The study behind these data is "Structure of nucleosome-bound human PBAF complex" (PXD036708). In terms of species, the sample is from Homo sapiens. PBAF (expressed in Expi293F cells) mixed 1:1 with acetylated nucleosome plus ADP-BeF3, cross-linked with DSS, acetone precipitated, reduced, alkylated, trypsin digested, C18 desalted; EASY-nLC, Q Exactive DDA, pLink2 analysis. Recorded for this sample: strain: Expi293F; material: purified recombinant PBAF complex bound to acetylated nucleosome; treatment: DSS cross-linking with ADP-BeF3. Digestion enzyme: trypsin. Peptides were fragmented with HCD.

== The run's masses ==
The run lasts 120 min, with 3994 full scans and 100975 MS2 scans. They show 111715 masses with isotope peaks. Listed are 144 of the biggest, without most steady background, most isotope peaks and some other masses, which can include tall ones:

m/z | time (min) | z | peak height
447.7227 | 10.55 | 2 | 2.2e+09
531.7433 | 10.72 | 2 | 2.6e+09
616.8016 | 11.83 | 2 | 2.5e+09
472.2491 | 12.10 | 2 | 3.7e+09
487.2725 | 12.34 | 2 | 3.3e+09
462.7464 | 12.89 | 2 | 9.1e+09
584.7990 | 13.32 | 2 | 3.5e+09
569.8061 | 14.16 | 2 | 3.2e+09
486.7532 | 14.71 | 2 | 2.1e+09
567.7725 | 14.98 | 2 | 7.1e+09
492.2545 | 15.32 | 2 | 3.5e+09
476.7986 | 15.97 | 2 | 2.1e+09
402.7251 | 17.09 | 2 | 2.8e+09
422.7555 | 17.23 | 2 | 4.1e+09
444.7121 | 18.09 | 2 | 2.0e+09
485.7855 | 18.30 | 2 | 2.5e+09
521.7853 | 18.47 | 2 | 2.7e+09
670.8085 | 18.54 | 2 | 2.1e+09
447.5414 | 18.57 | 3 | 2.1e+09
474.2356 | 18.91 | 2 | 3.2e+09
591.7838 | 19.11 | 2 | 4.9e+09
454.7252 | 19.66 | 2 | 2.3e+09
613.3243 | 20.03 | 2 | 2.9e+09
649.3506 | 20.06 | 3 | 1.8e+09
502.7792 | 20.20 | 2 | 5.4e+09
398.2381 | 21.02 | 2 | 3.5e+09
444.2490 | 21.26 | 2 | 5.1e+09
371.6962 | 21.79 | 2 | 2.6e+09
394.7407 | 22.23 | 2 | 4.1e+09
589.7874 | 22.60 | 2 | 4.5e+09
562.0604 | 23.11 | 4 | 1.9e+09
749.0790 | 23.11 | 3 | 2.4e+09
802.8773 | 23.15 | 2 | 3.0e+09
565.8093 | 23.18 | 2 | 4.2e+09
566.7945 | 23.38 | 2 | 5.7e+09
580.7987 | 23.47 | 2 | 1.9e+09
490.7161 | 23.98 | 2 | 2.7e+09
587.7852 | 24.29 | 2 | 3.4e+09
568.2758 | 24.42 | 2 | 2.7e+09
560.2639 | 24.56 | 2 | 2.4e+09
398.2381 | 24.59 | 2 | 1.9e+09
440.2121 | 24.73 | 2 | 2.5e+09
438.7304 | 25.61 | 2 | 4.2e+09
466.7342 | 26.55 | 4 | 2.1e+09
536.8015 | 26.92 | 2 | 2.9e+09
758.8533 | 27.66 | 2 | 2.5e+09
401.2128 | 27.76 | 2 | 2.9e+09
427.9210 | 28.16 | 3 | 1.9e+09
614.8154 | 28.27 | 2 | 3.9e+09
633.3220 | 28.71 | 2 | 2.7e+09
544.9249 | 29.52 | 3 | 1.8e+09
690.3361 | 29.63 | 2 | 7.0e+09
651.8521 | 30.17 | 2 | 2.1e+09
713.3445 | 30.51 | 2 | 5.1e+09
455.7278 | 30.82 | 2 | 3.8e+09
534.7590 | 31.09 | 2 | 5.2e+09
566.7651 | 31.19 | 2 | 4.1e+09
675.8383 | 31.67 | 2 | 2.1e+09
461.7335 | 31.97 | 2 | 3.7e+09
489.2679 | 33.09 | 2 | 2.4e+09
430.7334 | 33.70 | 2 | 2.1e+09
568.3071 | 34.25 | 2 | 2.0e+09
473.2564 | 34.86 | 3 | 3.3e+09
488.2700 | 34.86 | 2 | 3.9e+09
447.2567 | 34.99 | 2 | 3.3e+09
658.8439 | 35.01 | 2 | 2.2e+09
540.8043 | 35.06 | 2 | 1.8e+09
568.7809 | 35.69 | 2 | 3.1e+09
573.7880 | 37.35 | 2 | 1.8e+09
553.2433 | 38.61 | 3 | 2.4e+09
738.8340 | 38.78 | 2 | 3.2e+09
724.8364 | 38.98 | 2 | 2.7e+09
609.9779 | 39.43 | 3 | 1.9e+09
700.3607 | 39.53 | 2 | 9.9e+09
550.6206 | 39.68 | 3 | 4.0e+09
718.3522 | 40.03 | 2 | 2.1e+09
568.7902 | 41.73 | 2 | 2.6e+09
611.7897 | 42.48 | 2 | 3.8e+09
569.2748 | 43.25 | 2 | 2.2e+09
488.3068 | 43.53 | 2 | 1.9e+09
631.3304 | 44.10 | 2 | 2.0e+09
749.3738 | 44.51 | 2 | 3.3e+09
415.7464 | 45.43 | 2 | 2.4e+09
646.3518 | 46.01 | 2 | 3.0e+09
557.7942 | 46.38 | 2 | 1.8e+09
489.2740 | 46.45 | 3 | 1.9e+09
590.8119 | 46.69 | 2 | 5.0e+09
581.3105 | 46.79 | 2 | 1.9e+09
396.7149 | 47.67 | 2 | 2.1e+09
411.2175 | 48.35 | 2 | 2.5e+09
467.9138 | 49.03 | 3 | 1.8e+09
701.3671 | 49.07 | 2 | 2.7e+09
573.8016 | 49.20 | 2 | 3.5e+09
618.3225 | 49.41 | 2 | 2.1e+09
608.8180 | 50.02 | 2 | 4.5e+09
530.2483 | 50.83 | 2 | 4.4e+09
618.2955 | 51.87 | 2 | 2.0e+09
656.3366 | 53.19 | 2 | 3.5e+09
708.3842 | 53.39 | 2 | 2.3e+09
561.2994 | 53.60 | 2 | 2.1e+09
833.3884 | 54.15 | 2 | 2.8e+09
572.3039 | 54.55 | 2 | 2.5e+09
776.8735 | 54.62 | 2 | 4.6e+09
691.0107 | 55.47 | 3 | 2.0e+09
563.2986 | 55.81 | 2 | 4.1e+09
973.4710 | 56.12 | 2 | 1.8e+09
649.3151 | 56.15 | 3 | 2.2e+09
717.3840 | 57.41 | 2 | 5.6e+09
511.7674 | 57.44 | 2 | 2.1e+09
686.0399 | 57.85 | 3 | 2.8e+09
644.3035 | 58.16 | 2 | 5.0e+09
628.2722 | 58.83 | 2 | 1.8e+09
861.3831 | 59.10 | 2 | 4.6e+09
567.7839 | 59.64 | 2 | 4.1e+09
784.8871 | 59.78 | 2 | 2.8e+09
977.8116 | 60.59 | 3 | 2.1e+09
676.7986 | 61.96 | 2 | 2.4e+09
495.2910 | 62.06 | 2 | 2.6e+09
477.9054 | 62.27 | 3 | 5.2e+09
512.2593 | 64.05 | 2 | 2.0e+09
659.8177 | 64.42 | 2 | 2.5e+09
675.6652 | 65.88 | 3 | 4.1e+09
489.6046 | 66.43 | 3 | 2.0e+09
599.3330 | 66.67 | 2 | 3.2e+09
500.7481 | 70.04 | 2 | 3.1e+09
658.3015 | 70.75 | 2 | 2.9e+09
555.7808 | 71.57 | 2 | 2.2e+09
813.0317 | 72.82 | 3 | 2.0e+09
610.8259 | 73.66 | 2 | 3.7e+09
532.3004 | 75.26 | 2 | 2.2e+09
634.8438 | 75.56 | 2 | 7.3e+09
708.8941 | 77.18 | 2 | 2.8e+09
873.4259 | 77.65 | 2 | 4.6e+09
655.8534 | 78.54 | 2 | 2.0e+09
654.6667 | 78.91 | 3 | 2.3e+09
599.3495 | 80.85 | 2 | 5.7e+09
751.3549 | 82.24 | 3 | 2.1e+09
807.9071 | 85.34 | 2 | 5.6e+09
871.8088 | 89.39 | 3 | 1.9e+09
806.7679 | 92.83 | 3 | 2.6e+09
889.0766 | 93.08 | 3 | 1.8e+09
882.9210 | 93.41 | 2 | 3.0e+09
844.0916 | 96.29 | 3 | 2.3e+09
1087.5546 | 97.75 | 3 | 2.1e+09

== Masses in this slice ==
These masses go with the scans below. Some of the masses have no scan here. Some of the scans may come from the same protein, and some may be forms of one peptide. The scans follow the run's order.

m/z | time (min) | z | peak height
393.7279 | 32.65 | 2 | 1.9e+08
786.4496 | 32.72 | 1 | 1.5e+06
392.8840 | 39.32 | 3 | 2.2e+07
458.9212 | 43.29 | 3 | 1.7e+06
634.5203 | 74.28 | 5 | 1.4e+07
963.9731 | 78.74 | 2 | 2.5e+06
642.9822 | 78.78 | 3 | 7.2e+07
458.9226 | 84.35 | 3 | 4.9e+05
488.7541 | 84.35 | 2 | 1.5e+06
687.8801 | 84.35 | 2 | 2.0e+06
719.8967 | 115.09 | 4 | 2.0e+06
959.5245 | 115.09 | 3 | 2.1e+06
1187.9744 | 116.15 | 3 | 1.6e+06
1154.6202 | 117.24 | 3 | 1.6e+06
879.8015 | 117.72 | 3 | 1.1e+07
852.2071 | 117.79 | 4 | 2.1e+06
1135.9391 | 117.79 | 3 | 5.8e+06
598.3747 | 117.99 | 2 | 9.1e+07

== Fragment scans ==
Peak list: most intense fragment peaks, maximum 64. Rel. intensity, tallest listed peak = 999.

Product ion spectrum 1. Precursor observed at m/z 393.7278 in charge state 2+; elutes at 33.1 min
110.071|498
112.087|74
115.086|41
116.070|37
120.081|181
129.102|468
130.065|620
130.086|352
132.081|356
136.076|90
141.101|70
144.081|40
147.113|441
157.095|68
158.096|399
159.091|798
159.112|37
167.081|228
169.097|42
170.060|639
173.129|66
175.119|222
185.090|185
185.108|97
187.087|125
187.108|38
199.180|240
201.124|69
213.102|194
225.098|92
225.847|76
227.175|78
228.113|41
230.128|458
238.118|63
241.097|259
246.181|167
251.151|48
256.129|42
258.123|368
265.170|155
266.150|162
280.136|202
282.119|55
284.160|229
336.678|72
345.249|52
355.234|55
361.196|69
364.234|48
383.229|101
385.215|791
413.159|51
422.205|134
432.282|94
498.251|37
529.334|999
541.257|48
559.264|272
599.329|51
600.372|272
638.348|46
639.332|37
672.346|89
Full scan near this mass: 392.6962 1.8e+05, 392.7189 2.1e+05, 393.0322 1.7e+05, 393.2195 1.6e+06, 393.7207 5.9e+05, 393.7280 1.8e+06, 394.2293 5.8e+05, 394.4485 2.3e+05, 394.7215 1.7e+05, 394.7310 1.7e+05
Explained peaks: y1 = 147.113, y2 = 246.181, y3 = 345.249, y4 = 432.282, y5 = 529.334, y5(2+) = 265.170, y6 = 600.372, b2 = 258.123, y1-H2O = 129.102, y1-NH3 = 130.086, a2 = 230.128, precursor-NH3(2+) = 385.215, internal APS-H2O = 238.118, internal APS = 256.129, internal PSV-H2O = 266.150, internal PSV = 284.160, internal PSVV = 383.229, imm(W) = 159.091
Candidate sequences: {"WAPSVVK": "99%"}

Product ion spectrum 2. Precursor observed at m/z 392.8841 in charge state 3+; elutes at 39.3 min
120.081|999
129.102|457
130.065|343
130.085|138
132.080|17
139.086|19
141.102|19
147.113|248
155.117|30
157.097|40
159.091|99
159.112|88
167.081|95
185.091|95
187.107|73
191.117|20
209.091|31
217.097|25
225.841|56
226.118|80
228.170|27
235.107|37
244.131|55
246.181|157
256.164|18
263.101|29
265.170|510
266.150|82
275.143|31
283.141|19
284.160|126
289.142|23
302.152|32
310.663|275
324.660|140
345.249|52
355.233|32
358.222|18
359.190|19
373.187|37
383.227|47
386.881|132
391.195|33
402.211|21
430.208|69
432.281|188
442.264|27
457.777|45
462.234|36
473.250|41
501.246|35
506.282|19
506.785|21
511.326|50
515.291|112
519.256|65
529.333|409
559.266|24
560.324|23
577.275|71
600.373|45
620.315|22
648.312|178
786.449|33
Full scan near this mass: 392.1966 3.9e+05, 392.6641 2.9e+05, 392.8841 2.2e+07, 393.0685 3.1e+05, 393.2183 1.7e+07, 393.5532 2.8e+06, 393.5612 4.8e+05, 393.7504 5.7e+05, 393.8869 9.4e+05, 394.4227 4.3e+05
Compared with scan 1, this peptide measures about 390.19 Da heavier. Shared peaks include that scan's y1, y2, y3, y4, y5, y5(2+) and y6. Moved by the same mass: scan 1's b2 to 648.312 (b5 here).
Explained peaks: y1 = 147.113, y2 = 246.181, y3 = 345.249, y4 = 432.281, y5 = 529.333, y5(2+) = 265.170, y6 = 600.373, y7 = 786.449, y8(2+) = 457.777, y9(2+) = 515.291, b2 = 263.101, b3 = 391.195, b4 = 577.275, b4(2+) = 289.142, b5 = 648.312, b5(2+) = 324.660, b6(2+) = 373.187, y1-H2O = 129.102, y1-NH3 = 130.085, y2-H2O = 228.170, y5-H2O = 511.326, y5-H2O(2+) = 256.164, y9-H2O(2+) = 506.282, b4-H2O = 559.266, a2 = 235.107, a5 = 620.315, precursor-H2O(3+) = 386.881, internal PS-CO = 157.097, internal SV-CO = 159.112, internal PS-H2O = 167.081, internal PS = 185.091, internal SV = 187.107, internal DK = 244.131, internal PSV-H2O = 266.150, internal PSV = 284.160, internal PSVV = 383.227, internal DKW = 430.208, internal DKWA = 501.246, imm(F) = 120.081, imm(W) = 159.091, y9-H2O(2+)+i = 506.785
Candidate sequences: {"FDKWAPSVVK": "99%"}

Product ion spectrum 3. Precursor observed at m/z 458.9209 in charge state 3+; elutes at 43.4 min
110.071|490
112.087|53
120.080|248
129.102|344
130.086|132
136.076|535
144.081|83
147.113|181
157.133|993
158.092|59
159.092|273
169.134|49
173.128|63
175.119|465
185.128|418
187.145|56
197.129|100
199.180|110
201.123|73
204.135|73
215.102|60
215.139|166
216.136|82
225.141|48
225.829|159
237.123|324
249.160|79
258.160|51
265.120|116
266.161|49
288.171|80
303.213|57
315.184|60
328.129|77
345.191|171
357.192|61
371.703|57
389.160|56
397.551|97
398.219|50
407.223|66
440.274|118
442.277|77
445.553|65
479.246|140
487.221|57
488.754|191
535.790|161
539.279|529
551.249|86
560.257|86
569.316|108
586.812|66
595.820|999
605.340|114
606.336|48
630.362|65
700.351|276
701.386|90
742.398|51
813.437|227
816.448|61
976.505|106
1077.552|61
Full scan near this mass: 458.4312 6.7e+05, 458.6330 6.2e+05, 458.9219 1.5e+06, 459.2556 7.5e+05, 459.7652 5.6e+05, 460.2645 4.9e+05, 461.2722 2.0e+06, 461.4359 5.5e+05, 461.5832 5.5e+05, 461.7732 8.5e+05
Explained peaks: y1 = 175.119, y2 = 303.213, y3 = 440.274, y4 = 569.316, y5 = 700.351, y6 = 813.437, y6(2+) = 407.223, y7 = 976.505, y7(2+) = 488.754, y8 = 1077.552, y8(2+) = 539.279, y9(2+) = 595.820, y9(3+) = 397.551, b2 = 185.128, y1-NH3 = 158.092, y6-H2O(2+) = 398.219, y9-H2O(2+) = 586.812, a2 = 157.133, internal IT-CO = 187.145, internal IT-H2O = 197.129, internal IT = 215.139, internal TY-CO = 237.123, internal TY = 265.120, internal HK = 266.161, imm(H) = 110.071, imm(R-NH3) = 112.087, imm(Y) = 136.076
Candidate sequences: {"ALITYLMEHKR": "99%"}

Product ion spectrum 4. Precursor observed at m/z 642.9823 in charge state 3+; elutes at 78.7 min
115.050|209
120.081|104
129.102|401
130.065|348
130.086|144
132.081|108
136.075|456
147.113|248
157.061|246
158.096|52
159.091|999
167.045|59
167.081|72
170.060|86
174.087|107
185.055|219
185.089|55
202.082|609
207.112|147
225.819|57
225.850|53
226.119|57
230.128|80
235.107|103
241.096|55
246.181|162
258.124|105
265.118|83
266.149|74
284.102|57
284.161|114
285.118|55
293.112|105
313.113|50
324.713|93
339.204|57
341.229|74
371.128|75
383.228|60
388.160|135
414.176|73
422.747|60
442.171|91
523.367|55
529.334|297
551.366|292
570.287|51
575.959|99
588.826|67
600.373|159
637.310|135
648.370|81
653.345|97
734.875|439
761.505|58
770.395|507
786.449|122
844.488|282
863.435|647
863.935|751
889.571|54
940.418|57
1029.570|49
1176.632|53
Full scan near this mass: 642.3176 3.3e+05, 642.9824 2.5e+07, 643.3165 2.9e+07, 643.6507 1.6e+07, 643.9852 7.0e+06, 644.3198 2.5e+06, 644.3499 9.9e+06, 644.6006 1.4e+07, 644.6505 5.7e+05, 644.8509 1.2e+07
Compared with scan 2, this peptide measures about 750.29 Da heavier. The peaks in common include scan 2's y1, y2, y5, y6 and y7.
Explained peaks: y1 = 147.113, y2 = 246.181, y5 = 529.334, y6 = 600.373, y7 = 786.449, y9 = 1029.570, y10 = 1176.632, y10(2+) = 588.826, y11(2+) = 653.345, y12(2+) = 734.875, y13(2+) = 770.395, y14(2+) = 863.435, y14(3+) = 575.959, b2 = 202.082, b3 = 388.160, y1-H2O = 129.102, y1-NH3 = 130.086, b2-NH3 = 185.055, b4-NH3 = 442.171, a2 = 174.087, precursor-NH3(3+) = 637.310, internal AY-CO = 207.112, internal WA-CO = 230.128, internal AY = 235.107, internal WA = 258.124, internal YE-CO = 265.118, internal PSV-H2O = 266.149, internal PSV = 284.161, internal YE = 293.112, internal PSVV = 383.228, imm(F) = 120.081, imm(Y) = 136.075, imm(W) = 159.091, y14(2+)+i = 863.935
Candidate sequences: {"SNWAYEFDKWAPSVVK": "99%"}

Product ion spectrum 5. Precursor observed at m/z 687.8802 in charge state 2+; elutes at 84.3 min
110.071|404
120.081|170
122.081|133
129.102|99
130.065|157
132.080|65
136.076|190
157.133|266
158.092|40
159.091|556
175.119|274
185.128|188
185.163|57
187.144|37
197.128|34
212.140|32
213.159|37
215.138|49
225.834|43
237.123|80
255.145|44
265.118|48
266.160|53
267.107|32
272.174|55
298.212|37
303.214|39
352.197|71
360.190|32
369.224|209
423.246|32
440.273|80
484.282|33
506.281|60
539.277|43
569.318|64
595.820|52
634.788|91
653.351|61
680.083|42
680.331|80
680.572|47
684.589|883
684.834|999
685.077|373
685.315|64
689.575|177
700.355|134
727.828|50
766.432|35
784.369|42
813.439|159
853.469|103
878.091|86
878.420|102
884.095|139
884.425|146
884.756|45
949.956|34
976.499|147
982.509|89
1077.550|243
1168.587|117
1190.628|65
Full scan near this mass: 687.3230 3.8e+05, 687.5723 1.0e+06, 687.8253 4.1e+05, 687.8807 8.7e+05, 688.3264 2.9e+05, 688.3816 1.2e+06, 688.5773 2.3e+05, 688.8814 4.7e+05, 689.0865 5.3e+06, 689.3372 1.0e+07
Same neutral mass as scan 3, in a different charge state, but 41 min later. Shared peaks include scan 3's y3, y4, y5, y6, y7, y8, y8(2+) and y9(2+).
Explained peaks: y1 = 175.119, y2 = 303.214, y3 = 440.273, y4 = 569.318, y5 = 700.355, y6 = 813.439, y7 = 976.499, y8 = 1077.550, y8(2+) = 539.277, y9 = 1190.628, y9(2+) = 595.820, b2 = 185.128, b3 = 298.212, y1-NH3 = 158.092, y3-NH3 = 423.246, a2 = 157.133, imm(H) = 110.071, imm(Y) = 136.076
Candidate sequences: {"ALITYLMEHKR": "99%"}

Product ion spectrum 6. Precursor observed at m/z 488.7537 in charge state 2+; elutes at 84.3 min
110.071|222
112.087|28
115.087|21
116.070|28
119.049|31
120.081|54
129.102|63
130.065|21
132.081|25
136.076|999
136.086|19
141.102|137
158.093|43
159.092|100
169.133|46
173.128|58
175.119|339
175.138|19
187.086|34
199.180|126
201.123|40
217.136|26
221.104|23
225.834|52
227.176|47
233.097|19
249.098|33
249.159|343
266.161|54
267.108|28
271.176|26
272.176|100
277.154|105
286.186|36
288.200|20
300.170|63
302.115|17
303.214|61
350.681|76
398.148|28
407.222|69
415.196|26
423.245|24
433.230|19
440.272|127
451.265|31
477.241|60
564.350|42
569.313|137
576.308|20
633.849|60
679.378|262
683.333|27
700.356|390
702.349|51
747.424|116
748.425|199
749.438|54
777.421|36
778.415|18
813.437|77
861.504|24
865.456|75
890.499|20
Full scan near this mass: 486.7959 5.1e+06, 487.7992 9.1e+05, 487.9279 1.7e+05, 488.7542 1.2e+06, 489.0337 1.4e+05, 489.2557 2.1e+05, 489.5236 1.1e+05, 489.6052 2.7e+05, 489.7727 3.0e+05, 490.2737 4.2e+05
Relative to scan 3, this peptide measures about 398.25 Da lighter. Recurring here: that scan's y1, y2, y3, y4, y5, y6 and y6(2+).
Explained peaks: y1 = 175.119, y2 = 303.214, y3 = 440.272, y4 = 569.313, y5 = 700.356, y5(2+) = 350.681, y6 = 813.437, y6(2+) = 407.222, b2 = 277.154, y1-NH3 = 158.093, y2-NH3 = 286.186, y3-NH3 = 423.245, y5-NH3 = 683.333, a2 = 249.159, internal EH-H2O = 249.098, internal HK = 266.161, internal EH = 267.108, internal MEH = 398.148, imm(H) = 110.071, imm(R-NH3) = 112.087, imm(Y) = 136.076
Candidate sequences: {"YLMEHKR": "99%"}

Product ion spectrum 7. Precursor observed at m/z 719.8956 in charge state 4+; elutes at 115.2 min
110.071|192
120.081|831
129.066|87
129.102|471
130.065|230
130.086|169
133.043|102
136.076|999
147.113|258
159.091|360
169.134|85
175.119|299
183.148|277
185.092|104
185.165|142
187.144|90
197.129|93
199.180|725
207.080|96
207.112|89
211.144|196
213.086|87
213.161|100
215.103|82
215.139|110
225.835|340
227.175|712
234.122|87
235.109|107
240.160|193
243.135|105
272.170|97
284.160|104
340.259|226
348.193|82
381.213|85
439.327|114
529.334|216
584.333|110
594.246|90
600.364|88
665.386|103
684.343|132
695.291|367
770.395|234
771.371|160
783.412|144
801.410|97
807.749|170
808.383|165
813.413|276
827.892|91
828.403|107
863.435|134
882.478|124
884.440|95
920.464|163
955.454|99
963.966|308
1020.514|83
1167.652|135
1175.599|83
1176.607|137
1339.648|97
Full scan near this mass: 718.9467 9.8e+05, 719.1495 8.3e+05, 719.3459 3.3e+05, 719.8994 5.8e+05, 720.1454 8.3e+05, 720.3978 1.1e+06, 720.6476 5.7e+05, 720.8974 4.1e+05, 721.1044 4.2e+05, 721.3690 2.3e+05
Against scan 4, this peptide measures about 949.63 Da heavier. The peaks in common include scan 4's y1, y5, y13(2+) and y14(2+).
Explained peaks: y1 = 147.113, y5 = 529.334, y13(2+) = 770.395, y14(2+) = 863.435, y15(2+) = 920.464, y16(2+) = 963.966, y17(2+) = 1020.514, y21(3+) = 813.413, b2 = 227.175, b3 = 340.259, b4 = 439.327, y1-H2O = 129.102, y1-NH3 = 130.086, y16-NH3(2+) = 955.454, a2 = 199.180, internal VP-CO = 169.134, internal PL-CO = 183.148, internal PS = 185.092, internal IV-CO = 185.165, internal TL-CO = 187.144, internal VP = 197.129, internal AY-CO = 207.112, internal PL = 211.144, internal IV = 213.161, internal TL = 215.139, internal AY = 235.109, internal PSV = 284.160, imm(F) = 120.081, imm(Y) = 136.076, imm(W) = 159.091
Candidate sequences: {"LIIVPLSTLSNWAYEFDKWAPSVVK": "90%"}

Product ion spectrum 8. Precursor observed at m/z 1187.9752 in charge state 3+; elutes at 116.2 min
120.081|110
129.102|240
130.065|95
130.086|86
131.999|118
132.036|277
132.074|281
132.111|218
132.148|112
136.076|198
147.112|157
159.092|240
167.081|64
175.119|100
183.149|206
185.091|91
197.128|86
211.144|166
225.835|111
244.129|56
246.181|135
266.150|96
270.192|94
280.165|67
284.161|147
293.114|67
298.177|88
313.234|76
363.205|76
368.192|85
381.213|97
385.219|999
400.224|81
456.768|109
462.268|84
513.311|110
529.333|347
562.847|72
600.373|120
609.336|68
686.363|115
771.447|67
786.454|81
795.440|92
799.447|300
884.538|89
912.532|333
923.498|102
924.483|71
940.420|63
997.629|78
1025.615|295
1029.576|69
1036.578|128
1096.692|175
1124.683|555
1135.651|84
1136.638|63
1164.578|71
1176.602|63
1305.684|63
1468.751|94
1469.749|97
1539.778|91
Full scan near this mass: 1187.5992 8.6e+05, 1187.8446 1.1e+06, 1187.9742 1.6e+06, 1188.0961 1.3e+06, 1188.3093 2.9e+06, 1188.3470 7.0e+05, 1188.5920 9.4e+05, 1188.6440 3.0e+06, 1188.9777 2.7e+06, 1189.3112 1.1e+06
Relative to scan 7, this peptide measures about 685.35 Da heavier. The peaks in common include that scan's y1 and y5. Moved by the same mass: scan 7's b2 to 912.532 (b8 here), b3 to 1025.615 (b9 here), b4 to 1124.683 (b10 here).
Explained peaks: y1 = 147.112, y2 = 246.181, y5 = 529.333, y6 = 600.373, y7 = 786.454, y9 = 1029.576, y11 = 1305.684, y12 = 1468.751, y13 = 1539.778, b2 = 270.192, b3 = 385.219, b6 = 686.363, b7 = 799.447, b7(2+) = 400.224, b8 = 912.532, b8(2+) = 456.768, b9 = 1025.615, b9(2+) = 513.311, b10 = 1124.683, b10(2+) = 562.847, y1-H2O = 129.102, y1-NH3 = 130.086, b3-NH3 = 368.192, a7 = 771.447, a8 = 884.538, a10 = 1096.692, internal PS-H2O = 167.081, internal PL-CO = 183.149, internal PS = 185.091, internal VP = 197.128, internal PL = 211.144, internal DK = 244.129, internal PSV-H2O = 266.150, internal PLS-H2O = 280.165, internal PSV = 284.161, internal YE = 293.114, internal PLS = 298.177, imm(F) = 120.081, imm(Y) = 136.076, imm(W) = 159.092, y12+i = 1469.749
Candidate sequences: {"RIN(deam)GPFLIIVPLSTLSNWAYEFDKWAPSVVK": "98%"}

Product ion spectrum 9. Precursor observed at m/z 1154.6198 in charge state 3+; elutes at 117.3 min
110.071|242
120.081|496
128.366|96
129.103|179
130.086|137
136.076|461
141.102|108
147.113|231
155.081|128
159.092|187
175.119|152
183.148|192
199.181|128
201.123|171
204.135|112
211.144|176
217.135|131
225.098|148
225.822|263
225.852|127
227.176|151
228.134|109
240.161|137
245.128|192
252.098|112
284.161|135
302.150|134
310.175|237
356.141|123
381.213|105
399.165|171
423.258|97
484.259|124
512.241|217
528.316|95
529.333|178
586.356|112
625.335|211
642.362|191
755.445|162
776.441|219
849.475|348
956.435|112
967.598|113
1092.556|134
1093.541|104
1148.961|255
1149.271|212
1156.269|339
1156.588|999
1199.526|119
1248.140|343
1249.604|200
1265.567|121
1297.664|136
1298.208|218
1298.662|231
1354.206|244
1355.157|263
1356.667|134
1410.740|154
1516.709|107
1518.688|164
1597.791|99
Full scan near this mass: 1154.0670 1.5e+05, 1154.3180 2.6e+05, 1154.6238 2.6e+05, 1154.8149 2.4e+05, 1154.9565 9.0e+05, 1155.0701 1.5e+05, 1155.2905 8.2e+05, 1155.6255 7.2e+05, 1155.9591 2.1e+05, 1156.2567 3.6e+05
Explained peaks: y1 = 147.113, y5 = 529.333, y21(2+) = 1248.140, y22(2+) = 1297.664, y23(2+) = 1354.206, y24(2+) = 1410.740, b2 = 228.134, b6 = 642.362, b7 = 755.445, b9 = 967.598, y1-H2O = 129.103, y1-NH3 = 130.086, b6-NH3 = 625.335, internal PSV = 284.161, internal GPF = 302.150, imm(F) = 120.081, imm(Y) = 136.076, imm(W) = 159.092
Candidate sequences: {"INGPFLIIVPLSTLSNWAYEFDK(cam)WAPSVVK": "30%", "INGPFLIIVPLSTLSNWAYEFD(cam)KWAPSVVK": "5%"}
The peaks do not settle the modification site.

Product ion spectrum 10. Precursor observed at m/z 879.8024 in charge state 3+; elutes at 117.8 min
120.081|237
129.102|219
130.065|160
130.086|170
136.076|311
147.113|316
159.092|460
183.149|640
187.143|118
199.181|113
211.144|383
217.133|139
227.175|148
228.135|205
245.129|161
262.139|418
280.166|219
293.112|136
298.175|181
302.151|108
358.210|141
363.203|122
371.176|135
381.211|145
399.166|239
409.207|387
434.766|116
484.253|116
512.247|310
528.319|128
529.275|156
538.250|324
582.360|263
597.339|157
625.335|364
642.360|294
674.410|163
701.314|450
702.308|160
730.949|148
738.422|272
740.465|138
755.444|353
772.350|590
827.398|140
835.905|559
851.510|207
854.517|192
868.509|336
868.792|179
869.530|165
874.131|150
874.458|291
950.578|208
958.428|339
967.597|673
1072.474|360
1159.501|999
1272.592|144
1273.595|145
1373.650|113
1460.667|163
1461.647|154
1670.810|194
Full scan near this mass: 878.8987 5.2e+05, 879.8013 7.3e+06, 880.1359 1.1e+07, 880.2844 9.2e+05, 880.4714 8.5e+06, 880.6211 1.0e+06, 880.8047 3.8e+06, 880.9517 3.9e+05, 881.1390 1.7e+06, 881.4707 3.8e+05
Explained peaks: y1 = 147.113, y2 = 262.139, y3 = 409.207, y4 = 538.250, y5 = 701.314, y6 = 772.350, y7 = 958.428, y8 = 1072.474, y9 = 1159.501, y10 = 1272.592, y11 = 1373.650, y12 = 1460.667, y14 = 1670.810, y14(2+) = 835.905, b2 = 228.135, b5 = 529.275, b6 = 642.360, b7 = 755.444, b9 = 967.597, y1-H2O = 129.102, y1-NH3 = 130.086, y14-NH3(2+) = 827.398, b5-NH3 = 512.247, b6-NH3 = 625.335, b7-NH3 = 738.422, b8-NH3 = 851.510, b9-NH3 = 950.578, precursor-NH3(3+) = 874.131, internal PL-CO = 183.149, internal LI-CO = 199.181, internal PL = 211.144, internal PF-CO = 217.133, internal LI = 227.175, internal PF = 245.129, internal PLS-H2O = 280.166, internal YE = 293.112, internal PLS = 298.175, internal GPF = 302.151, internal PFL = 358.210, imm(F) = 120.081, imm(Y) = 136.076, imm(W) = 159.092, precursor-NH3(3+)+i = 874.458, y10+i = 1273.595
Candidate sequences: {"INGPFLIIVPLSTLSNWAYEFDK": "99%"}

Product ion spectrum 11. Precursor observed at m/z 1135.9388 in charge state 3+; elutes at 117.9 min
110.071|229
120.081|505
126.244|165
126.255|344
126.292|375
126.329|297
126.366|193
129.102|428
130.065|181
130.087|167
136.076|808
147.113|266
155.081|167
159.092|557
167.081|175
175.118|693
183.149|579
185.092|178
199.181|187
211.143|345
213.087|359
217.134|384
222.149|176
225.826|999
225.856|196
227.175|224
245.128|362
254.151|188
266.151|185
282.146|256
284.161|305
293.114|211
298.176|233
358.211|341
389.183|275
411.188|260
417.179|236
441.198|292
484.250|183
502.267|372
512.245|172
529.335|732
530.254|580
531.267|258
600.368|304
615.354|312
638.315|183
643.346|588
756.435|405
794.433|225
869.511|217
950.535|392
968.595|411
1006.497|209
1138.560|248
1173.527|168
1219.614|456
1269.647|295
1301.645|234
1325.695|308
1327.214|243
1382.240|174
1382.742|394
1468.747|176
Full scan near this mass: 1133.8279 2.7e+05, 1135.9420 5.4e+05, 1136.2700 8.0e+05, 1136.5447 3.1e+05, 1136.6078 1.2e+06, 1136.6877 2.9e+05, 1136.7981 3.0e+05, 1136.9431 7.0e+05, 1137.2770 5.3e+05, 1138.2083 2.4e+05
Against scan 8, this peptide measures about 156.11 Da lighter. The peaks in common include scan 8's y1, y5, y6 and y12. Moved by the same mass: that scan's b6 to 530.254 (b5 here), b7 to 643.346 (b6 here), b8 to 756.435 (b7 here), b9 to 869.511 (b8 here), b10 to 968.595 (b9 here).
Explained peaks: y1 = 147.113, y5 = 529.335, y6 = 600.368, y12 = 1468.747, y21(2+) = 1219.614, y23(2+) = 1325.695, y24(2+) = 1382.240, b5 = 530.254, b6 = 643.346, b7 = 756.435, b8 = 869.511, b9 = 968.595, y1-H2O = 129.102, y1-NH3 = 130.087, b5-H2O = 512.245, a5 = 502.267, a6 = 615.354, internal PSV-H2O = 266.151, internal PSV = 284.161, internal PLS = 298.176, internal PFL = 358.211, internal N(deam)GPF = 417.179, imm(F) = 120.081, imm(Y) = 136.076, imm(W) = 159.092, y24(2+)+i = 1382.742
Candidate sequences: {"IN(deam)GPFLIIVPLSTLSNWAYEFDKWAPSVVK": "85%"}

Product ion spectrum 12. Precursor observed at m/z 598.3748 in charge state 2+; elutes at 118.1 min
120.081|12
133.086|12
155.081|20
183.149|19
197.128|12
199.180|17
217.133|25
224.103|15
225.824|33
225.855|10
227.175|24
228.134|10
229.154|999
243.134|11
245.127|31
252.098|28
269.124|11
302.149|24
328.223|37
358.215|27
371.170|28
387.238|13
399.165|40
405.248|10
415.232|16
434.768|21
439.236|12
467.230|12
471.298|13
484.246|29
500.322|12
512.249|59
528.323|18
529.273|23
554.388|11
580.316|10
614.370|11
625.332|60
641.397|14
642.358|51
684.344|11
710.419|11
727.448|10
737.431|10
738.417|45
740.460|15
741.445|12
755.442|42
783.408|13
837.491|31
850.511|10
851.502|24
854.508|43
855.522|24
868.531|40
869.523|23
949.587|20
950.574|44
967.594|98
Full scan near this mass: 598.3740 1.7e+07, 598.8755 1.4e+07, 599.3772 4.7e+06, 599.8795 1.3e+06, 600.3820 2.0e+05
Against scan 10, the neutral mass is about 1441.65 Da lighter. Shared peaks include scan 10's b2, b5, b6, b7 and b9. Shifted by that mass: that scan's y14 to 229.154 (y2 here).
Explained peaks: y2 = 229.154, y3 = 328.223, y5 = 554.388, b2 = 228.134, b5 = 529.273, b6 = 642.358, b7 = 755.442, b8 = 868.531, b9 = 967.594, b5-NH3 = 512.249, b6-NH3 = 625.332, b7-H2O = 737.431, b7-NH3 = 738.417, b8-H2O = 850.511, b8-NH3 = 851.502, b9-H2O = 949.587, b9-NH3 = 950.574, a7 = 727.448, internal GP = 155.081, internal VP = 197.128, internal LI-CO = 199.180, internal PF-CO = 217.133, internal LI = 227.175, internal PF = 245.127, internal NGP = 269.124, internal GPF = 302.149, internal GPFL = 415.232, internal PFLI = 471.298, imm(F) = 120.081
Candidate sequences: {"INGPFLIIVPL": "98%"}

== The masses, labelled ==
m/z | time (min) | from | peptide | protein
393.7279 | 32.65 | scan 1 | WAPSVVK | SMARCA4 (or a close relative)
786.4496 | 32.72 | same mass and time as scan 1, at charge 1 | WAPSVVK | SMARCA4 (or a close relative)
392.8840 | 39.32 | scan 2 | FDKWAPSVVK | SMARCA4 (or a close relative)
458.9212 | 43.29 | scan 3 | ALITYLMEHKR | SMARCA4 (or a close relative)
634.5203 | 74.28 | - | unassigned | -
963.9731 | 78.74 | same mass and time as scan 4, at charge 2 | SNWAYEFDKWAPSVVK | SMARCA4
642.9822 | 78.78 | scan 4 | SNWAYEFDKWAPSVVK | SMARCA4
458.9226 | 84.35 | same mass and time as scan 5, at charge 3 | ALITYLMEHKR | SMARCA4 (or a close relative)
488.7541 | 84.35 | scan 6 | YLMEHKR | SMARCA4 (or a close relative)
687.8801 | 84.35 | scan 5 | ALITYLMEHKR | SMARCA4 (or a close relative)
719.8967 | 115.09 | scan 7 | LIIVPLSTLSNWAYEFDKWAPSVVK | SMARCA4
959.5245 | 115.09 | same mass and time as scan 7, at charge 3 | LIIVPLSTLSNWAYEFDKWAPSVVK | SMARCA4
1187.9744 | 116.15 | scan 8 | RIN(deam)GPFLIIVPLSTLSNWAYEFDKWAPSVVK | SMARCA4
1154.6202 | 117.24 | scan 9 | INGPFLIIVPLSTLSNWAYEFDK(cam)WAPSVVK (only a guess) | SMARCA4, if the peptide is right
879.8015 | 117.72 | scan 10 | INGPFLIIVPLSTLSNWAYEFDK | SMARCA4
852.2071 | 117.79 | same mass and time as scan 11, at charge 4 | IN(deam)GPFLIIVPLSTLSNWAYEFDKWAPSVVK | SMARCA4
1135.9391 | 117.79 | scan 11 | IN(deam)GPFLIIVPLSTLSNWAYEFDKWAPSVVK | SMARCA4
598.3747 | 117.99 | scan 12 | INGPFLIIVPL | SMARCA4

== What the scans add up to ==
- Scans 1, 2, 3, 4, 5, 6, 7, 8, 10, 11 and 12: 10 peptides of SWI/SNF-related matrix-associated actin-dependent regulator of chromatin subfamily A member 4 (SMARCA4, P51532). These scans cover residues 791-831 of its 1647 residues. 4 of the peptides could also come from a close relative. Scan 9 may belong here too.